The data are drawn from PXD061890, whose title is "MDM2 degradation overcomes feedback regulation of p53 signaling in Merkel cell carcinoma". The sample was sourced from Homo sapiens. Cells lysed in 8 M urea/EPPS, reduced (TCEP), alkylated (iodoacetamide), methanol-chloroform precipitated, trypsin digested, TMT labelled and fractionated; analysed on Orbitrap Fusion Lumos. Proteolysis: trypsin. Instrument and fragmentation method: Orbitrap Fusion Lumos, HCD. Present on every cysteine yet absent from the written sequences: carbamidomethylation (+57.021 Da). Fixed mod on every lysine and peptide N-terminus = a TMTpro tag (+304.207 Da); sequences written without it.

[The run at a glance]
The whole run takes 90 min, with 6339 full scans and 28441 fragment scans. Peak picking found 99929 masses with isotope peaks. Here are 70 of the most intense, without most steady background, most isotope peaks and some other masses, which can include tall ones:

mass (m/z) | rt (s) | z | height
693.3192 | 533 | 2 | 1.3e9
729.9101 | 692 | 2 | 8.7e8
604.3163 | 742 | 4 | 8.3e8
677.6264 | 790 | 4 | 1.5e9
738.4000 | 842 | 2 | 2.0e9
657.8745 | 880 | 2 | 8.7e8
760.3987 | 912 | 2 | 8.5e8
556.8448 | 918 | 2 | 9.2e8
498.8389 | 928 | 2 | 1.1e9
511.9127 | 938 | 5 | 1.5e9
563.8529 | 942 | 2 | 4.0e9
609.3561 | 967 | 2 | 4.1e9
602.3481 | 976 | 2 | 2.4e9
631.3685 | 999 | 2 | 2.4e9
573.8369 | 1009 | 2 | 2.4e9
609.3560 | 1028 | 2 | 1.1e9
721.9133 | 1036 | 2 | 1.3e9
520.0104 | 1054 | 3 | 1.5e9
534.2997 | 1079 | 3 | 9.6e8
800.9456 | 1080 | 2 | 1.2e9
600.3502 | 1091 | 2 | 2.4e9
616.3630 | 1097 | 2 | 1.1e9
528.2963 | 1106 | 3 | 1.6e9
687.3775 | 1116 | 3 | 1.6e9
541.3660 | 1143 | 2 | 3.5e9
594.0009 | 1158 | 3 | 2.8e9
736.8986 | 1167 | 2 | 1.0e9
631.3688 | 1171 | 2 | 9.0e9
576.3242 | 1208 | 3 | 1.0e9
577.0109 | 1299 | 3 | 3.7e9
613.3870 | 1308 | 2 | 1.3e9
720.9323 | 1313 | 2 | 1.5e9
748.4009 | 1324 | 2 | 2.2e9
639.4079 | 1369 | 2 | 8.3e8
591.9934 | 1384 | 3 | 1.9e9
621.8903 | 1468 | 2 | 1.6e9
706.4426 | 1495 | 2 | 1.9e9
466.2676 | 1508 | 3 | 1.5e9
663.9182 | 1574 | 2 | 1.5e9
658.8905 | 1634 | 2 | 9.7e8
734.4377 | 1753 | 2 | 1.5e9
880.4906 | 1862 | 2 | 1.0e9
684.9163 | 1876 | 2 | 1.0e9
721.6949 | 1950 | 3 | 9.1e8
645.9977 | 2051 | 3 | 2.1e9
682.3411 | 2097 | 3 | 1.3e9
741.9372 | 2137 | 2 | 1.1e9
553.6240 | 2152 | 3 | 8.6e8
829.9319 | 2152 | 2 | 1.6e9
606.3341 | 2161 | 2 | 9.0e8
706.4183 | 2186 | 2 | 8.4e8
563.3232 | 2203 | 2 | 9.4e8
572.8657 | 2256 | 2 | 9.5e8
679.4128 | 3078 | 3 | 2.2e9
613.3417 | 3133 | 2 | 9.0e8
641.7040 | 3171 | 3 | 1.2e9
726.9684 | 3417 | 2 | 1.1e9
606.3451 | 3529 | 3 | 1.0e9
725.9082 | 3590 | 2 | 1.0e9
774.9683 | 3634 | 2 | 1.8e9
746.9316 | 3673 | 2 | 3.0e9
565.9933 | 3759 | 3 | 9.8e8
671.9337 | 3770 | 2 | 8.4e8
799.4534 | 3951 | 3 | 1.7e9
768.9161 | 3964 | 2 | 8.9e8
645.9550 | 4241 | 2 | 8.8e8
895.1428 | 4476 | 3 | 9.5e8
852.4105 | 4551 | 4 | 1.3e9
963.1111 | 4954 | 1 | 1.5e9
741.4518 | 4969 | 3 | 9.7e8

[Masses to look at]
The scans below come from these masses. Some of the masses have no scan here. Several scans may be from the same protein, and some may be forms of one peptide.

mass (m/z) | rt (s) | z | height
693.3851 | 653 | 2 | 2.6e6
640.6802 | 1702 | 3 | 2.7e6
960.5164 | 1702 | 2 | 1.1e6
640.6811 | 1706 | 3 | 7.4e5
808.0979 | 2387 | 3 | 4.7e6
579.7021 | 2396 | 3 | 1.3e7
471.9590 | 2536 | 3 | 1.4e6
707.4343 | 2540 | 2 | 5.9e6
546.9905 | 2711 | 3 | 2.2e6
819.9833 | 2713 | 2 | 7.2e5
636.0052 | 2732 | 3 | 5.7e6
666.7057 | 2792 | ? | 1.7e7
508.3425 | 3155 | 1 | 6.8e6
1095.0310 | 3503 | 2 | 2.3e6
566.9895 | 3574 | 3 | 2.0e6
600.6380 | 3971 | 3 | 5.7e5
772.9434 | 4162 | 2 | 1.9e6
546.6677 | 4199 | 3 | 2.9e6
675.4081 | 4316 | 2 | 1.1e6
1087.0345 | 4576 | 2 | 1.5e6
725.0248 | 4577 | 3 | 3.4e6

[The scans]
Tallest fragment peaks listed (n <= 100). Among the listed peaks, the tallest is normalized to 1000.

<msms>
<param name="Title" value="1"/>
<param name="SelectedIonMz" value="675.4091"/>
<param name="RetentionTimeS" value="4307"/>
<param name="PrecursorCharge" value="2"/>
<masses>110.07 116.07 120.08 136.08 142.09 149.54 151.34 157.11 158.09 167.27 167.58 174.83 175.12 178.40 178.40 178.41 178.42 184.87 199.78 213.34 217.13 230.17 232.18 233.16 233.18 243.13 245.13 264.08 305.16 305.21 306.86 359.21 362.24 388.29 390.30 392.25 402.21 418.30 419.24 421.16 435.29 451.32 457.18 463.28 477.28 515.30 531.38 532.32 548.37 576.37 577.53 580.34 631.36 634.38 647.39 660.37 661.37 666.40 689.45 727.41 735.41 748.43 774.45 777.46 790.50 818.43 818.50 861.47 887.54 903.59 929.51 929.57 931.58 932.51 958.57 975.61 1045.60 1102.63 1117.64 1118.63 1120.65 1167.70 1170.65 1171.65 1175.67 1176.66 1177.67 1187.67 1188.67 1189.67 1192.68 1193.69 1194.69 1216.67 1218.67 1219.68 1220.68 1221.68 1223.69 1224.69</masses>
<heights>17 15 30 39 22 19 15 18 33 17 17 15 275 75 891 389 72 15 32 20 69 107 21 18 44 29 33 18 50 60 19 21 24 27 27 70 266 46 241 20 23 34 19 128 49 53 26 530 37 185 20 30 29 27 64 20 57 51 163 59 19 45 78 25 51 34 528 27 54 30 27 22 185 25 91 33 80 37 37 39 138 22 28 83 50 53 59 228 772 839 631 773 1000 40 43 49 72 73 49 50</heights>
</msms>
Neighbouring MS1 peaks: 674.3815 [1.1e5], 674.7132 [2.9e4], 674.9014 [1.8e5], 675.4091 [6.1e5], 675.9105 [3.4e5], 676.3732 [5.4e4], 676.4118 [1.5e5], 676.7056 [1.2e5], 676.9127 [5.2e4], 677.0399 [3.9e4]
Annotation:
m/z 175.12: y1
m/z 419.24: y3
m/z 532.32: y4
m/z 661.37: y5
m/z 774.45: y6
m/z 887.54: y7
m/z 958.57: y8
m/z 392.25: b1
m/z 463.28: b2
m/z 576.37: b3
m/z 689.45: b4
m/z 818.50: b5
m/z 931.58: b6
m/z 157.11: y1-H2O
m/z 158.09: y1-NH3
m/z 305.16: y2-NH3
m/z 402.21: y3-NH3
m/z 515.30: y4-NH3
m/z 435.29: a2
m/z 548.37: a3
m/z 790.50: a5
m/z 903.59: a6
m/z 666.40: prec-H2O 2+
m/z 120.08: immonium F
m/z 305.21: whole tag
Ranking: {"SAILEIPFR": 0.99}

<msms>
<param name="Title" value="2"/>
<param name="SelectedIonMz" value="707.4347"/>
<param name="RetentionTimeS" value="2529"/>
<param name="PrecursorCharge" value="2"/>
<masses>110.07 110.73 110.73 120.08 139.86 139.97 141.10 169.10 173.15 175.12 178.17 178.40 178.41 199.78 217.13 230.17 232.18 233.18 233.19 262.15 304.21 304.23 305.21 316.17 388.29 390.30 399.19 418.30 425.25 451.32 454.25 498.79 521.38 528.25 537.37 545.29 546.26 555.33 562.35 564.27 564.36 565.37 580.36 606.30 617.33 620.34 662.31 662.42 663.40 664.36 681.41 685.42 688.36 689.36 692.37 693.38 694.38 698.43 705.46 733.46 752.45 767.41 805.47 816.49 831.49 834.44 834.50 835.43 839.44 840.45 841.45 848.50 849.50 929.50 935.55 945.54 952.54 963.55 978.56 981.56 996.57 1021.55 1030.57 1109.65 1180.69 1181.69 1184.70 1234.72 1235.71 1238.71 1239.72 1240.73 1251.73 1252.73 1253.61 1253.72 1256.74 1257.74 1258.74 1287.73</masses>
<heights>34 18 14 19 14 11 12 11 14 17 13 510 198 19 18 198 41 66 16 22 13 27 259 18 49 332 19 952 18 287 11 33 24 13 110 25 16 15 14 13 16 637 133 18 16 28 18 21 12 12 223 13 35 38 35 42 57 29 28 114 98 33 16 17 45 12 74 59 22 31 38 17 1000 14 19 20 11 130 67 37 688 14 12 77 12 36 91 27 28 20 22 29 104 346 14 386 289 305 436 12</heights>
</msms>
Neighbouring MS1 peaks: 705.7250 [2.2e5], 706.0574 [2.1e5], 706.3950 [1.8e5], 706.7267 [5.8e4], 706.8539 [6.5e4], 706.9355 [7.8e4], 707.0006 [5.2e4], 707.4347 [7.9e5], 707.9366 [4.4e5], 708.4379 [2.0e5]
Annotation:
m/z 451.32: y1
m/z 580.36: y2
m/z 681.41: y3
m/z 752.45: y4
m/z 849.50: y5
m/z 425.25: y5 2+
m/z 996.57: y6
m/z 498.79: y6 2+
m/z 418.30: b1
m/z 565.37: b2
m/z 662.42: b3
m/z 733.46: b4
m/z 834.50: b5
m/z 963.55: b6
m/z 562.35: y2-H2O
m/z 663.40: y3-H2O
m/z 831.49: y5-H2O
m/z 978.56: y6-H2O
m/z 816.49: b5-H2O
m/z 945.54: b6-H2O
m/z 390.30: a1
m/z 537.37: a2
m/z 705.46: a4
m/z 935.55: a6
m/z 698.43: prec-H2O 2+
m/z 141.10: PA-CO internal
m/z 169.10: PA internal
m/z 316.17: FPA internal
m/z 399.19: PATE internal
m/z 120.08: immonium F
m/z 305.21: whole tag
Ranking: {"IFPATEK": 0.99}

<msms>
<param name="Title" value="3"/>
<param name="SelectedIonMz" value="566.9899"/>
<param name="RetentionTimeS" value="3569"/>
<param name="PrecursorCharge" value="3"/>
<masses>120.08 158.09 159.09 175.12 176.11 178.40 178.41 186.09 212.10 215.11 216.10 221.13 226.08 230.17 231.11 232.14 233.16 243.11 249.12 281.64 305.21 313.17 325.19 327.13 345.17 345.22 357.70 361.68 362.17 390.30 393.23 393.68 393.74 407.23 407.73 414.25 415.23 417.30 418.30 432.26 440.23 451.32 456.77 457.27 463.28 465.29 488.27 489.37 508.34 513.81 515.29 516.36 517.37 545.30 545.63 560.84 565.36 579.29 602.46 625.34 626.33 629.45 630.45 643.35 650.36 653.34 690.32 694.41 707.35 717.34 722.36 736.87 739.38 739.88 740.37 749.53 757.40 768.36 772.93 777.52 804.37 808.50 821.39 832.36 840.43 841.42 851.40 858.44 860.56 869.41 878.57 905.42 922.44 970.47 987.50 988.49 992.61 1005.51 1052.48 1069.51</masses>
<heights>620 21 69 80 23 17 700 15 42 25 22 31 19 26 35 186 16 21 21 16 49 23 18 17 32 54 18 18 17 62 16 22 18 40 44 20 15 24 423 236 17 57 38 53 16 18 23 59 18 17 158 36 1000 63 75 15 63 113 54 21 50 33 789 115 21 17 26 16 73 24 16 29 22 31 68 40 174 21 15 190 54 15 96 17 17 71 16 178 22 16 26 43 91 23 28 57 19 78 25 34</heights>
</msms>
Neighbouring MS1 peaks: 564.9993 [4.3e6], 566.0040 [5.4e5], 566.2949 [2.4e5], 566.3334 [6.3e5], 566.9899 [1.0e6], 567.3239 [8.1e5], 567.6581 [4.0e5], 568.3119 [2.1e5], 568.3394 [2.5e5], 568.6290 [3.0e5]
Annotation:
m/z 175.12: y1
m/z 232.14: y2
m/z 345.22: y3
m/z 432.26: y4
m/z 579.29: y5
m/z 707.35: y6
m/z 821.39: y7
m/z 922.44: y8
m/z 1069.51: y9
m/z 418.30: b1
m/z 517.37: b2
m/z 630.45: b3
m/z 777.52: b4
m/z 878.57: b5
m/z 992.61: b6
m/z 158.09: y1-NH3
m/z 215.11: y2-NH3
m/z 414.25: y4-H2O
m/z 415.23: y4-NH3
m/z 515.29: y5-CH4SO
m/z 281.64: y5-NH3 2+
m/z 643.35: y6-CH4SO
m/z 690.32: y6-NH3
m/z 345.17: y6-H2O 2+
m/z 757.40: y7-CH4SO
m/z 804.37: y7-NH3
m/z 858.44: y8-CH4SO
m/z 905.42: y8-NH3
m/z 1005.51: y9-CH4SO
m/z 1052.48: y9-NH3
m/z 860.56: b5-H2O
m/z 390.30: a1
m/z 489.37: a2
m/z 602.46: a3
m/z 749.53: a4
m/z 216.10: TN internal
m/z 221.13: FT-CO internal
m/z 231.11: FT-H2O internal
m/z 243.11: NQ internal
m/z 249.12: FT internal
m/z 120.08: immonium F
m/z 305.21: whole tag
Ranking: {"LVIFTNQM(ox)SIGR": 0.99}

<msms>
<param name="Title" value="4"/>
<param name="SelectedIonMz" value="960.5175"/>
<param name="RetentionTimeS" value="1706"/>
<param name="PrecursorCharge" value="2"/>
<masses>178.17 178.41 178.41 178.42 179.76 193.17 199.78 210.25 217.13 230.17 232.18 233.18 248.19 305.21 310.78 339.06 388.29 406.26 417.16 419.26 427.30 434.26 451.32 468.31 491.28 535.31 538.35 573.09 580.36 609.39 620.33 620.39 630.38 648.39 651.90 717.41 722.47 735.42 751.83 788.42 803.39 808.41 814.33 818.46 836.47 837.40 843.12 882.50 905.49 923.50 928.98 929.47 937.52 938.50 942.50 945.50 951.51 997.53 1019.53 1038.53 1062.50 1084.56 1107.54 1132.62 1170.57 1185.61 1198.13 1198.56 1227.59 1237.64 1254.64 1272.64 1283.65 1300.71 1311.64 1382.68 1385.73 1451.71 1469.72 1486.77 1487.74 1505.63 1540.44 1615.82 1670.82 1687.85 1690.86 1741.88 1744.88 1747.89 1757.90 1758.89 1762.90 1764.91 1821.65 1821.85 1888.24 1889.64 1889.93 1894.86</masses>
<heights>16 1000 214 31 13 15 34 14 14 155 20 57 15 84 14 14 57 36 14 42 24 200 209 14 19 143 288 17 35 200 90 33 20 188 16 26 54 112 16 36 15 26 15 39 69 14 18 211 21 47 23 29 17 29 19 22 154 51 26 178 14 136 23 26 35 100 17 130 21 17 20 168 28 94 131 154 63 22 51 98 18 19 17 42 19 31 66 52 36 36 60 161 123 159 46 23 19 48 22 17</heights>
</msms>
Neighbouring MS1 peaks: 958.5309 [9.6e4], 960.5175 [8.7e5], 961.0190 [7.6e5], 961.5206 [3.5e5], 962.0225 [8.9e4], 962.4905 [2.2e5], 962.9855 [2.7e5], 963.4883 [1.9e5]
Annotation:
m/z 451.32: y1
m/z 538.35: y2
m/z 609.39: y3
m/z 722.47: y4
m/z 882.50: y5
m/z 997.53: y6
m/z 1084.56: y7
m/z 1185.61: y8
m/z 1272.64: y9
m/z 1385.73: y10
m/z 1486.77: y11
m/z 434.26: b1
m/z 535.31: b2
m/z 648.39: b3
m/z 735.42: b4
m/z 836.47: b5
m/z 923.50: b6
m/z 1038.53: b7
m/z 1198.56: b8
m/z 1311.64: b9
m/z 1382.68: b10
m/z 1469.72: b11
m/z 1254.64: y9-H2O
m/z 630.38: b3-H2O
m/z 717.41: b4-H2O
m/z 818.46: b5-H2O
m/z 905.49: b6-H2O
m/z 1451.71: b11-H2O
m/z 406.26: a1
m/z 620.39: a3
m/z 1170.57: a8
m/z 1283.65: a9
m/z 951.51: prec-H2O 2+
m/z 305.21: whole tag
Ranking: {"ETLSTSDCLASK": 0.99}

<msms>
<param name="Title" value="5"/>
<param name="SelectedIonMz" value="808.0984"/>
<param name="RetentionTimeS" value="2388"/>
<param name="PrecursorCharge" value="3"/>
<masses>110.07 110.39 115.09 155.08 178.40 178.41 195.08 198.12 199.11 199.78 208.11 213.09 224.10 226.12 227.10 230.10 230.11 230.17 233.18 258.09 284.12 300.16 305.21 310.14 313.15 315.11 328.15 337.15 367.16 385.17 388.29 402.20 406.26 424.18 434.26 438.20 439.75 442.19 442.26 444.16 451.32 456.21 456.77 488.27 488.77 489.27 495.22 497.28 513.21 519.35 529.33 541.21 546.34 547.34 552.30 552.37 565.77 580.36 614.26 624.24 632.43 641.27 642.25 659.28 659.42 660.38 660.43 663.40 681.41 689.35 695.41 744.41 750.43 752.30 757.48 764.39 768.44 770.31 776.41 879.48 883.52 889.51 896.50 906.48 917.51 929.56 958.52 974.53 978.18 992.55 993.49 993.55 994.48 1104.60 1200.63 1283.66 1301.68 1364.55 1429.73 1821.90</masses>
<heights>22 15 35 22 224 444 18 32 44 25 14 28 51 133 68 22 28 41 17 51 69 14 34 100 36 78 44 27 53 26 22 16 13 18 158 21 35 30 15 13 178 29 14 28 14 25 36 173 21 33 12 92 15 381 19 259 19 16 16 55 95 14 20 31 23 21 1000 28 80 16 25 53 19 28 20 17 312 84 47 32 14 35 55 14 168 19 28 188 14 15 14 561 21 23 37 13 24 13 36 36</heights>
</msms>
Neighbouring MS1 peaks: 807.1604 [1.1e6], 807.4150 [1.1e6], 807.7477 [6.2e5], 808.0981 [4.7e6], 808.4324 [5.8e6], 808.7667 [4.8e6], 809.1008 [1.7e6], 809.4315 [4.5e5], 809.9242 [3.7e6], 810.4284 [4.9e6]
Annotation:
m/z 451.32: y1
m/z 552.37: y2
m/z 681.41: y3
m/z 768.44: y4
m/z 896.50: y5
m/z 993.55: y6
m/z 497.28: y6 2+
m/z 434.26: b1
m/z 547.34: b2
m/z 660.43: b3
m/z 757.48: b4
m/z 917.51: b5
m/z 974.53: b6
m/z 1200.63: b8
m/z 1301.68: b9
m/z 1429.73: b10
m/z 663.40: y3-H2O
m/z 750.43: y4-H2O
m/z 879.48: y5-NH3
m/z 439.75: y5-H2O 2+
m/z 488.27: y6-H2O 2+
m/z 488.77: y6-NH3 2+
m/z 552.30: y7-H2O 2+
m/z 529.33: b2-H2O
m/z 1283.66: b9-H2O
m/z 406.26: a1
m/z 519.35: a2
m/z 632.43: a3
m/z 889.51: a5
m/z 155.08: GP internal
m/z 198.12: QP-CO internal
m/z 199.11: PE-CO internal
m/z 226.12: QP internal
m/z 227.10: PE internal
m/z 230.10: PC-CO internal
m/z 230.11: TQ internal
m/z 258.09: PC internal
m/z 284.12: GPE internal
m/z 310.14: PET-H2O internal
m/z 313.15: PQS internal
m/z 315.11: PCG internal
m/z 328.15: PET internal
m/z 385.17: GPET internal
m/z 442.19: PQSE internal
m/z 444.16: CGPE internal
m/z 456.21: PETQ internal
m/z 541.21: PCGPE internal
m/z 642.25: PCGPET internal
m/z 305.21: whole tag
Ranking: {"ELLPCGPETQPQSETK": 0.99}

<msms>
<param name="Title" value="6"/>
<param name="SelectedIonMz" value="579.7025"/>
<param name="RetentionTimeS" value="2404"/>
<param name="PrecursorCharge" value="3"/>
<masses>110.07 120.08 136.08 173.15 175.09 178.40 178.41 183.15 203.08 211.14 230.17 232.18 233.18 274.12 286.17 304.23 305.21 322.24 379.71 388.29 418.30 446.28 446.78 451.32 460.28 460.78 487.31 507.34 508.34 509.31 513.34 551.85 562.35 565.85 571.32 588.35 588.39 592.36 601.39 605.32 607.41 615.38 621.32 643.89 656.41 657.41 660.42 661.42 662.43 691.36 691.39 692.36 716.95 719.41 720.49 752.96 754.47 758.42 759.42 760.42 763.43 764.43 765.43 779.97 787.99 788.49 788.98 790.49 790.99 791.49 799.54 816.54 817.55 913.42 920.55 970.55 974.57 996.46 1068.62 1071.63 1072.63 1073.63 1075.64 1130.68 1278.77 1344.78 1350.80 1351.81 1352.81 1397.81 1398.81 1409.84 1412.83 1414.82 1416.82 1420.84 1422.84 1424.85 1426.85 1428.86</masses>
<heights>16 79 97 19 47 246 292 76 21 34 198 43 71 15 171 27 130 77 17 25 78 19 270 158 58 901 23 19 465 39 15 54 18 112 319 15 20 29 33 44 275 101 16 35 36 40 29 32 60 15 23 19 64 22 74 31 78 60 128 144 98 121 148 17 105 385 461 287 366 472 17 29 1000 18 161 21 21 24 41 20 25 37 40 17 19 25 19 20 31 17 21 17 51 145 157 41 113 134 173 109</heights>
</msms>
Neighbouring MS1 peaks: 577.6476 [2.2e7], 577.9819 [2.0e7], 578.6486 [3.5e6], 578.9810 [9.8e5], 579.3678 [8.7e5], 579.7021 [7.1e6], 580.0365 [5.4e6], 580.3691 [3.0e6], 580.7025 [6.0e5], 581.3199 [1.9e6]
Annotation:
m/z 451.32: y1
m/z 607.41: y2
m/z 817.55: y4
m/z 418.30: b1
m/z 791.49: b4
m/z 920.55: b5
m/z 1130.68: b7
m/z 643.89: b8 2+
m/z 136.08: immonium Y
m/z 305.21: whole tag
Ranking: {"ILYPEIPRK": 0.75, "another sequence or form": 0.25}

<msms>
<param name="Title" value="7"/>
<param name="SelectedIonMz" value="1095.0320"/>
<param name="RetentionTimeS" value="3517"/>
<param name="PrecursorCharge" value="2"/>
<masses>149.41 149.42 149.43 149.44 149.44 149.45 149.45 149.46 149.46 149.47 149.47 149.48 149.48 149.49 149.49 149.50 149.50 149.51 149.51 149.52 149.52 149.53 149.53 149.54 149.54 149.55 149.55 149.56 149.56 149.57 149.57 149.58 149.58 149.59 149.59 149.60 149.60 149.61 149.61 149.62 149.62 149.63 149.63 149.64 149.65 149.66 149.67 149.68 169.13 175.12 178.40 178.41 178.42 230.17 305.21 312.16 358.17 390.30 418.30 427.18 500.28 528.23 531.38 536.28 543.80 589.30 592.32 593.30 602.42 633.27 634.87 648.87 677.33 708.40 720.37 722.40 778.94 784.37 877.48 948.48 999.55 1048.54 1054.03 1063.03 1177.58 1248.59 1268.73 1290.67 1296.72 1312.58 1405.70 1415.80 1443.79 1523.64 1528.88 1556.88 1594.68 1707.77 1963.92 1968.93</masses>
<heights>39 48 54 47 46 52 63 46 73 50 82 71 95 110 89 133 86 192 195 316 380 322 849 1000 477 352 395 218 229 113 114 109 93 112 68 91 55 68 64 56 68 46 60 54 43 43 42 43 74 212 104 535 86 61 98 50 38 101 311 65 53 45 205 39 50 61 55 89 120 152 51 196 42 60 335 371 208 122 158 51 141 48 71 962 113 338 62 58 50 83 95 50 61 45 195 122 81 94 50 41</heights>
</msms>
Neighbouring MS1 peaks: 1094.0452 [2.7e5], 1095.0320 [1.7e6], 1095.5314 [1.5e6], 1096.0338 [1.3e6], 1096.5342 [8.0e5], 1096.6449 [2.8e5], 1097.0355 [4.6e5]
Annotation:
m/z 175.12: y1
m/z 536.28: y4
m/z 784.37: y6
m/z 1312.58: y11
m/z 418.30: b1
m/z 531.38: b2
m/z 602.42: b3
m/z 877.48: b5
m/z 1048.54: b7
m/z 1177.58: b8
m/z 1290.67: b9
m/z 1405.70: b10
m/z 720.37: y6-CH4SO
m/z 948.48: y8-CH4SO
m/z 1248.59: y11-CH4SO
m/z 1523.64: y13-CH4SO
m/z 1594.68: y14-CH4SO
m/z 1707.77: y15-CH4SO
m/z 390.30: a1
m/z 1063.03: prec-CH4SO 2+
m/z 305.21: whole tag
Ranking: {"LLACDGNEIDTM(ox)FVDR": 0.90}

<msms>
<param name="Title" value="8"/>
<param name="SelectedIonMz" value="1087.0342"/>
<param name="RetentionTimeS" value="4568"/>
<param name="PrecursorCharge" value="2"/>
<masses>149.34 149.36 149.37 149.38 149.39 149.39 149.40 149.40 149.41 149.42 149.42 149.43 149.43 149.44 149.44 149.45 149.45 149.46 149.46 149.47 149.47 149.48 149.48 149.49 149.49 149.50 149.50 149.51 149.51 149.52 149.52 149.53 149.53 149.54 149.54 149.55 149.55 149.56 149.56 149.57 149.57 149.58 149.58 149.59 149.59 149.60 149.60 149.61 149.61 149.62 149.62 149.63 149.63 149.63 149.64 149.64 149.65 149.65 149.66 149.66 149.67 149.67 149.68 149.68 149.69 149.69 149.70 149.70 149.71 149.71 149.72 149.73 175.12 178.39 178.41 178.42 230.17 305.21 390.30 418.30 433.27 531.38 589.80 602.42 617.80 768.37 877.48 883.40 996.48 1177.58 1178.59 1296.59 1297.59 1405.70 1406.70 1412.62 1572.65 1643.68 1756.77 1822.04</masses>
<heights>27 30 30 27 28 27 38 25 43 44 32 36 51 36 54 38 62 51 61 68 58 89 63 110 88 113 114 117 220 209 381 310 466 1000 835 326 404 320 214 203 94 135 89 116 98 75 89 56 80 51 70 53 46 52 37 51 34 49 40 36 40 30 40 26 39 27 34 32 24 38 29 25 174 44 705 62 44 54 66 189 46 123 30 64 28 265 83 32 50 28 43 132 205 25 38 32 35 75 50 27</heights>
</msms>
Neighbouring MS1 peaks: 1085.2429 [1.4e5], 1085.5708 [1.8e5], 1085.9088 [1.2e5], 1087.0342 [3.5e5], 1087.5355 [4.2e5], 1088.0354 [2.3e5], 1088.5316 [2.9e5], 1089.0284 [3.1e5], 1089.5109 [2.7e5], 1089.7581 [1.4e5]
Against scan 7, the neutral mass is about 16.00 Da lighter. The peaks in common include that scan's b1, b2, b3, b5, b8, b10 and y1. Moved by the same mass: scan 7's y6 to 768.37, y11 to 1296.59.
Annotation:
m/z 175.12: y1
m/z 768.37: y6
m/z 883.40: y7
m/z 996.48: y8
m/z 1296.59: y11
m/z 418.30: b1
m/z 531.38: b2
m/z 602.42: b3
m/z 877.48: b5
m/z 1177.58: b8
m/z 1405.70: b10
m/z 390.30: a1
m/z 305.21: whole tag
m/z 1297.59: y11 M+1
m/z 1406.70: b10 M+1
Ranking: {"LLACDGNEIDTMFVDR": 0.90}

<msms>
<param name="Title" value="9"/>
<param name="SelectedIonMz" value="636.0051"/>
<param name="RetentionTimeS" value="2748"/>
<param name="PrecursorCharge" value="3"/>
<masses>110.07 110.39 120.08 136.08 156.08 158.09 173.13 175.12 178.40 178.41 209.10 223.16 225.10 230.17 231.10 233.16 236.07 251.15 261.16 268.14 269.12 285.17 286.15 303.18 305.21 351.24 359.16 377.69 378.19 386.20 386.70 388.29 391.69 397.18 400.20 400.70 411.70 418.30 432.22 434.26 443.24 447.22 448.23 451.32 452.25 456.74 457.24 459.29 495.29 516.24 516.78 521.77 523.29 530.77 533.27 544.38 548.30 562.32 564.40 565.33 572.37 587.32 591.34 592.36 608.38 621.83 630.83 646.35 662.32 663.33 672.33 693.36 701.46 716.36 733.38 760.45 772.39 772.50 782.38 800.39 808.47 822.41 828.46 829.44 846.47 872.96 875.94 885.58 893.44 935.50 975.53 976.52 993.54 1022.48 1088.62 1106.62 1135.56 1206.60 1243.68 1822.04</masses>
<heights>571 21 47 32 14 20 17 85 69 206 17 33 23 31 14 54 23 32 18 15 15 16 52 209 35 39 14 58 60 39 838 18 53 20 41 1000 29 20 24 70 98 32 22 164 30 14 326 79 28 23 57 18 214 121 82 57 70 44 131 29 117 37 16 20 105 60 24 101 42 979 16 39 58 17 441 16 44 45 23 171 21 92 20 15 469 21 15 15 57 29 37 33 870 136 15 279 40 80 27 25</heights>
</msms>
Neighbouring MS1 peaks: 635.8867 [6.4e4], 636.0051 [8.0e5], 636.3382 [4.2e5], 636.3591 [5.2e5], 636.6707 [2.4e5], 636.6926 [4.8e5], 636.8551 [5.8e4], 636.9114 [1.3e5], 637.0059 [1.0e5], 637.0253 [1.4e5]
Annotation:
m/z 175.12: y1
m/z 303.18: y2
m/z 432.22: y3
m/z 533.27: y4
m/z 646.35: y5
m/z 733.38: y6
m/z 846.47: y7
m/z 993.54: y8
m/z 1106.62: y9
m/z 1243.68: y10
m/z 434.26: b1
m/z 548.30: b2
m/z 663.33: b3
m/z 800.39: b4
m/z 400.70: b4 2+
m/z 457.24: b5 2+
m/z 530.77: b6 2+
m/z 587.32: b7 2+
m/z 630.83: b8 2+
m/z 158.09: y1-NH3
m/z 285.17: y2-H2O
m/z 286.15: y2-NH3
m/z 516.24: y4-NH3
m/z 716.36: y6-NH3
m/z 828.46: y7-H2O
m/z 829.44: y7-NH3
m/z 975.53: y8-H2O
m/z 976.52: y8-NH3
m/z 1088.62: y9-H2O
m/z 782.38: b4-H2O
m/z 391.69: b4-H2O 2+
m/z 448.23: b5-H2O 2+
m/z 521.77: b6-H2O 2+
m/z 621.83: b8-H2O 2+
m/z 772.39: a4
m/z 223.16: HL-CO internal
m/z 231.10: TE internal
m/z 233.16: LF-CO internal
m/z 251.15: HL internal
m/z 261.16: LF internal
m/z 359.16: TEQ internal
m/z 110.07: immonium H
m/z 120.08: immonium F
m/z 305.21: whole tag
Ranking: {"ENDHLFLSLTEQR": 0.99}
Probable co-eluting peptide: EQMEAEIAHLK (3+, m/z 636.36): y1 451.32, b2 562.32, y2 564.40, b3 693.36, y3 701.46, y4 772.50, y5 885.58, b5 893.44, b6 1022.48, b7 1135.56, b8 1206.60

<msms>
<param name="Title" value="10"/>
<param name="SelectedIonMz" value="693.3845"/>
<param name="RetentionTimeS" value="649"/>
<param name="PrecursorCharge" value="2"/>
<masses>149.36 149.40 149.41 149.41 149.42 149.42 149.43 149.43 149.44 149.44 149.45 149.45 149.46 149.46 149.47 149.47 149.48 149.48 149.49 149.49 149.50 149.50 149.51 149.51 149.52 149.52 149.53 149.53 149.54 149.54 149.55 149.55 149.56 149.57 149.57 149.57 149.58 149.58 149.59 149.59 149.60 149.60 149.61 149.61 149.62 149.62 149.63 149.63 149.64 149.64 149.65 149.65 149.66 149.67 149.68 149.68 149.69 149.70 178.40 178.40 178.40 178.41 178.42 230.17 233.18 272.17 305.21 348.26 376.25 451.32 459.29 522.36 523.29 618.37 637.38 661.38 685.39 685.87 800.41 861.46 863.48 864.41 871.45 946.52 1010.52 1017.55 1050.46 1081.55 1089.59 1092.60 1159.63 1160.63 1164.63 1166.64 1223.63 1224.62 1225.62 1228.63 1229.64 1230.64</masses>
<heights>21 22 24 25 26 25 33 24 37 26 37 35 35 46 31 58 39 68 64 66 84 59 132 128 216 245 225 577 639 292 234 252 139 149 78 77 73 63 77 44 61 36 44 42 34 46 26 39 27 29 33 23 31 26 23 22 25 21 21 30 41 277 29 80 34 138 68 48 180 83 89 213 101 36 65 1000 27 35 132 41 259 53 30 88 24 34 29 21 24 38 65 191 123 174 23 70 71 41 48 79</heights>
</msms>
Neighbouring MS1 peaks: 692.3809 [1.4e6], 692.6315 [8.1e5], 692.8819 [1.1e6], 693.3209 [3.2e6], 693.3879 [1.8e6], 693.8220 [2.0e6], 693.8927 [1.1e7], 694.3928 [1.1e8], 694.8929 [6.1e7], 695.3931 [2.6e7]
Annotation:
m/z 451.32: y1
m/z 522.36: y2
m/z 637.38: y3
m/z 863.48: y5
m/z 1010.52: y6
m/z 376.25: b1
m/z 523.29: b2
m/z 864.41: b5
m/z 946.52: y6-CH4SO
m/z 459.29: b2-CH4SO
m/z 685.39: b4-CH4SO
m/z 800.41: b5-CH4SO
m/z 871.45: b6-CH4SO
m/z 348.26: a1
m/z 661.38: prec-CH4SO 2+
m/z 305.21: whole tag
Ranking: {"AM(ox)PEDAK": 0.90}

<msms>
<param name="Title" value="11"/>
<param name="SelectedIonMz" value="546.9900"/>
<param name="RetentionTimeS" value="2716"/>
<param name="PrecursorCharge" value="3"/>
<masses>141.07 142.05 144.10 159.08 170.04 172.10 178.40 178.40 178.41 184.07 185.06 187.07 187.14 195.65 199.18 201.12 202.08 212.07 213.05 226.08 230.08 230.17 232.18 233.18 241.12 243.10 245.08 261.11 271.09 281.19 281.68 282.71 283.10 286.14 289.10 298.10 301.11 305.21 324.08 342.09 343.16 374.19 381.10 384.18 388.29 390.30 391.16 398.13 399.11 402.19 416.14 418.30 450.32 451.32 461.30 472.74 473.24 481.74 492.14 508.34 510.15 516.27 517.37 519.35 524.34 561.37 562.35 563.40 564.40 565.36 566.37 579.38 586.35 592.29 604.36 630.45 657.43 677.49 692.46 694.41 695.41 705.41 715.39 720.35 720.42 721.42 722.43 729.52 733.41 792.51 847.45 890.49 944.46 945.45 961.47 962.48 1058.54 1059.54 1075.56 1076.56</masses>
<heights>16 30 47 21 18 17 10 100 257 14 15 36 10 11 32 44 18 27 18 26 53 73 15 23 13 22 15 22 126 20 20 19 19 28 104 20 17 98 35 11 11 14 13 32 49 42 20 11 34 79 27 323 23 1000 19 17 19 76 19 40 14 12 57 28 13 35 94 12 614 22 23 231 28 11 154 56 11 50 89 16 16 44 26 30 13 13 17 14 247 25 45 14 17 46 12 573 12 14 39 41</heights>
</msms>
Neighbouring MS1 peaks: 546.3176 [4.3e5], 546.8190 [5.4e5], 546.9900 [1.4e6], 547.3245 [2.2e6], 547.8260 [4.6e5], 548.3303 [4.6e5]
Annotation:
m/z 451.32: y1
m/z 564.40: y2
m/z 282.71: y2 2+
m/z 677.49: y3
m/z 792.51: y4
m/z 418.30: b1
m/z 604.36: b3
m/z 733.41: b4
m/z 847.45: b5
m/z 962.48: b6
m/z 1075.56: b7
m/z 586.35: b3-H2O
m/z 715.39: b4-H2O
m/z 944.46: b6-H2O
m/z 945.45: b6-NH3
m/z 1058.54: b7-NH3
m/z 390.30: a1
m/z 519.35: a2
m/z 705.41: a4
m/z 159.08: EG-CO internal
m/z 187.07: EG internal
m/z 202.08: ND-CO internal
m/z 230.08: ND internal
m/z 283.10: GEN-H2O internal
m/z 301.11: GEN internal
m/z 343.16: NDL internal
m/z 416.14: GEND internal
m/z 305.21: whole tag
m/z 1059.54: b7-NH3 M+1
m/z 1076.56: b7 M+1
Ranking: {"LEGENDLLK": 0.99}

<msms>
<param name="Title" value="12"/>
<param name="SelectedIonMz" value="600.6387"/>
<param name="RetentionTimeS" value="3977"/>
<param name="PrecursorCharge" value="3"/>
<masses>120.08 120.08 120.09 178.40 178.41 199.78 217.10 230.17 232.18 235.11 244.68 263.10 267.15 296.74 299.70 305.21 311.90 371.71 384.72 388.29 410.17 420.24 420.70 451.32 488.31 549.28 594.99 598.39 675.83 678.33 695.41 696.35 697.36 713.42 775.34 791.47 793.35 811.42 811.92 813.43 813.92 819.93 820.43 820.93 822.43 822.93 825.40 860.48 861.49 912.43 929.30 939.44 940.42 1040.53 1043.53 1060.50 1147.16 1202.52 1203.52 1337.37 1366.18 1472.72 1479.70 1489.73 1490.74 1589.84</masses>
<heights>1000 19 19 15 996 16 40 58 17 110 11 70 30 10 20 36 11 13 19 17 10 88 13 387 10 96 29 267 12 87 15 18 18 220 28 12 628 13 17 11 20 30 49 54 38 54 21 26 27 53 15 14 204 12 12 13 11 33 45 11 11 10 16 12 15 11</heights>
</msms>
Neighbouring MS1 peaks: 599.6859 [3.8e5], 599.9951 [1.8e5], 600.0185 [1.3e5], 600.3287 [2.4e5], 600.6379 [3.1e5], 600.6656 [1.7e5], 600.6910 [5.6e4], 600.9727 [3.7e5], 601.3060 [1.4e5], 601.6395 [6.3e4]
Annotation:
m/z 451.32: y1
m/z 598.39: y2
m/z 299.70: y2 2+
m/z 713.42: y3
m/z 860.48: y4
m/z 420.24: b1
m/z 549.28: b2
m/z 678.33: b3
m/z 793.35: b4
m/z 940.42: b5
m/z 1202.52: b7
m/z 695.41: y3-H2O
m/z 775.34: b4-H2O
m/z 912.43: a5
m/z 235.11: DF-CO internal
m/z 263.10: DF internal
m/z 410.17: DFF internal
m/z 120.08: immonium F
m/z 305.21: whole tag
m/z 861.49: y4 M+1
m/z 1203.52: b7 M+1
Ranking: {"DEEDFFDFK": 0.99}

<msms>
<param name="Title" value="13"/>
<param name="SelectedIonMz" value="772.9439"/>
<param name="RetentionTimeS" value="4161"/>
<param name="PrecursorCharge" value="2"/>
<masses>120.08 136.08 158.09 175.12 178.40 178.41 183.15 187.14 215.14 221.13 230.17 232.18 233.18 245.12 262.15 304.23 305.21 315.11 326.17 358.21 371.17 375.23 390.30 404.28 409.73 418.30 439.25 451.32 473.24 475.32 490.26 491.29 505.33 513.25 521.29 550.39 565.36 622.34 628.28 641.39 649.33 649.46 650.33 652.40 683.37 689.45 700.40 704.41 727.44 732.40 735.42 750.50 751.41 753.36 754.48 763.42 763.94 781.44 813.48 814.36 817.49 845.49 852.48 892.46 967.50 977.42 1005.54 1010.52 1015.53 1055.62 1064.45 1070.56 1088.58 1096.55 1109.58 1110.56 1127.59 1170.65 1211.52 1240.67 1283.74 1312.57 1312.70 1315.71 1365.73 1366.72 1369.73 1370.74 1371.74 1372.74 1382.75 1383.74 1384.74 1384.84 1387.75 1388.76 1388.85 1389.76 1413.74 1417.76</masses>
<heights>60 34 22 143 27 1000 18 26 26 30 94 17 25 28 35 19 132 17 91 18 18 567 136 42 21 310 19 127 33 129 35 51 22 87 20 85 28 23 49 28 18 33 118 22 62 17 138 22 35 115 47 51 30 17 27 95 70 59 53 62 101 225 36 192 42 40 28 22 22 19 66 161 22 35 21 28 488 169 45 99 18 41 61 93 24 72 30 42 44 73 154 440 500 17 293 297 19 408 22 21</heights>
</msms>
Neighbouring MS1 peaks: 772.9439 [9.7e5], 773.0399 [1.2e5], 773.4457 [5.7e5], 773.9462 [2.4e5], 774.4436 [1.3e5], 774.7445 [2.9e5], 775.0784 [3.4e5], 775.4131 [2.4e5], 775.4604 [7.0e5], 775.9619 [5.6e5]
Annotation:
m/z 175.12: y1
m/z 262.15: y2
m/z 375.23: y3
m/z 490.26: y4
m/z 700.40: y6
m/z 813.48: y7
m/z 1070.56: y9
m/z 1127.59: y10
m/z 418.30: b1
m/z 475.32: b2
m/z 732.40: b4
m/z 845.49: b5
m/z 1055.62: b7
m/z 1170.65: b8
m/z 1283.74: b9
m/z 158.09: y1-NH3
m/z 245.12: y2-NH3
m/z 358.21: y3-NH3
m/z 473.24: y4-NH3
m/z 683.37: y6-NH3
m/z 1109.58: y10-H2O
m/z 1110.56: y10-NH3
m/z 390.30: a1
m/z 704.41: a4
m/z 817.49: a5
m/z 763.94: prec-H2O 2+
m/z 315.11: GPC internal
m/z 326.17: PLD internal
m/z 371.17: PCL internal
m/z 439.25: LPLD internal
m/z 305.21: whole tag
Ranking: {"LGPCLPLDLSR": 0.99}

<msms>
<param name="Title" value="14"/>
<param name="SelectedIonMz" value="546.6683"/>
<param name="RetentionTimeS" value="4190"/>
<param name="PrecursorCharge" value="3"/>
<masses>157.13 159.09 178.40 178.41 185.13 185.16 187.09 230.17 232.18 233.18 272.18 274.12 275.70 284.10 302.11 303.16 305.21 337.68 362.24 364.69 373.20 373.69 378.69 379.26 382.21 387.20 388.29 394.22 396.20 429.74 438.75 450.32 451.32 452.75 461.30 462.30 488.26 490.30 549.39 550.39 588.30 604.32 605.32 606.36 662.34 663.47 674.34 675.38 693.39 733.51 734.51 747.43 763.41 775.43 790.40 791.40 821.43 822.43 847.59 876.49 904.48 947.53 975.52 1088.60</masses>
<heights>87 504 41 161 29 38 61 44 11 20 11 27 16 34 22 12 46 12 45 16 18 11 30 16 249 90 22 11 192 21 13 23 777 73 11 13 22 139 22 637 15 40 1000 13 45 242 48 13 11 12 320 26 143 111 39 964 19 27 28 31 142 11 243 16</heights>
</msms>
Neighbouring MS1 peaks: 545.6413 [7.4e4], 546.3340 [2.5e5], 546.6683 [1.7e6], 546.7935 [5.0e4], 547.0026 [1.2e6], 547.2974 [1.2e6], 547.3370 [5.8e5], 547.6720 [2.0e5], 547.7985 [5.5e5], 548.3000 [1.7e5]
Annotation:
m/z 451.32: y1
m/z 550.39: y2
m/z 275.70: y2 2+
m/z 663.47: y3
m/z 734.51: y4
m/z 847.59: y5
m/z 362.24: b1
m/z 490.30: b2
m/z 605.32: b3
m/z 791.40: b4
m/z 904.48: b5
m/z 975.52: b6
m/z 1088.60: b7
m/z 588.30: b3-NH3
m/z 462.30: a2
m/z 763.41: a4
m/z 876.49: a5
m/z 947.53: a6
m/z 157.13: IA-CO internal
m/z 185.13: IA internal
m/z 274.12: DW-CO internal
m/z 302.11: DW internal
m/z 159.09: immonium W
m/z 305.21: whole tag
Ranking: {"GQDWIALVK": 0.99}

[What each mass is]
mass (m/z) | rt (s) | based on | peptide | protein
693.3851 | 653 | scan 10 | AM(ox)PEDAK | PHF20L1
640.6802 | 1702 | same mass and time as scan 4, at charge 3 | ETLSTSDCLASK | ASXL2
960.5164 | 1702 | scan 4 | ETLSTSDCLASK | ASXL2
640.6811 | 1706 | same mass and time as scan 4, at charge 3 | ETLSTSDCLASK | ASXL2
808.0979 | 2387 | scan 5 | ELLPCGPETQPQSETK | ASXL2
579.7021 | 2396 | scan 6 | ILYPEIPRK (uncertain) | PNKP, if the peptide is right
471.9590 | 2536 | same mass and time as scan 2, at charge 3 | IFPATEK | CALCOCO2
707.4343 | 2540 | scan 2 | IFPATEK | CALCOCO2
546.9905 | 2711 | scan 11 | LEGENDLLK | CALCOCO2
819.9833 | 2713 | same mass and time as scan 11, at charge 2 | LEGENDLLK | CALCOCO2
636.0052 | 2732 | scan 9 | ENDHLFLSLTEQR | CALCOCO2
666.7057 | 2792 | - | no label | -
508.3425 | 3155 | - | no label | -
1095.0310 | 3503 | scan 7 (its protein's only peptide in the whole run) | LLACDGNEIDTM(ox)FVDR | ABHD16A (rests on one peptide)
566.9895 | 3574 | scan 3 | LVIFTNQM(ox)SIGR | PNKP
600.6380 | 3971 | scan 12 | DEEDFFDFK | PHF20L1
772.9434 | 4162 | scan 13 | LGPCLPLDLSR | PHF20L1
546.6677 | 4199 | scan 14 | GQDWIALVK | a variant or close relative of PHF20L1
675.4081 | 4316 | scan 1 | SAILEIPFR | PNKP
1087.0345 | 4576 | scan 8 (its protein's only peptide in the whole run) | LLACDGNEIDTMFVDR | ABHD16A (rests on one peptide)
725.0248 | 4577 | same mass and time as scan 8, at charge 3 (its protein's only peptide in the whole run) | LLACDGNEIDTMFVDR | ABHD16A (rests on one peptide)

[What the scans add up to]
- Scans 1 and 3: 2 peptides of Bifunctional polynucleotide phosphatase/kinase (PNKP, Q96T60). These scans cover residues 213-224 and 496-504 of its 521 residues. Scan 6 may belong here too.
- Scans 2, 9 and 11: 3 peptides of Calcium-binding and coiled-coil domain-containing protein 2 (CALCOCO2, Q13137). These scans cover residues 264-276, 331-339 and 428-434 of its 446 residues.
- Scans 4 and 5: 2 peptides of Putative Polycomb group protein ASXL2 (ASXL2, Q76L83). These scans cover residues 742-757 and 1218-1229 of its 1435 residues.
- Scans 10, 12, 13 and 14: 4 peptides of PHD finger protein 20-like protein 1 (PHF20L1, A8MW92) or of its close relatives.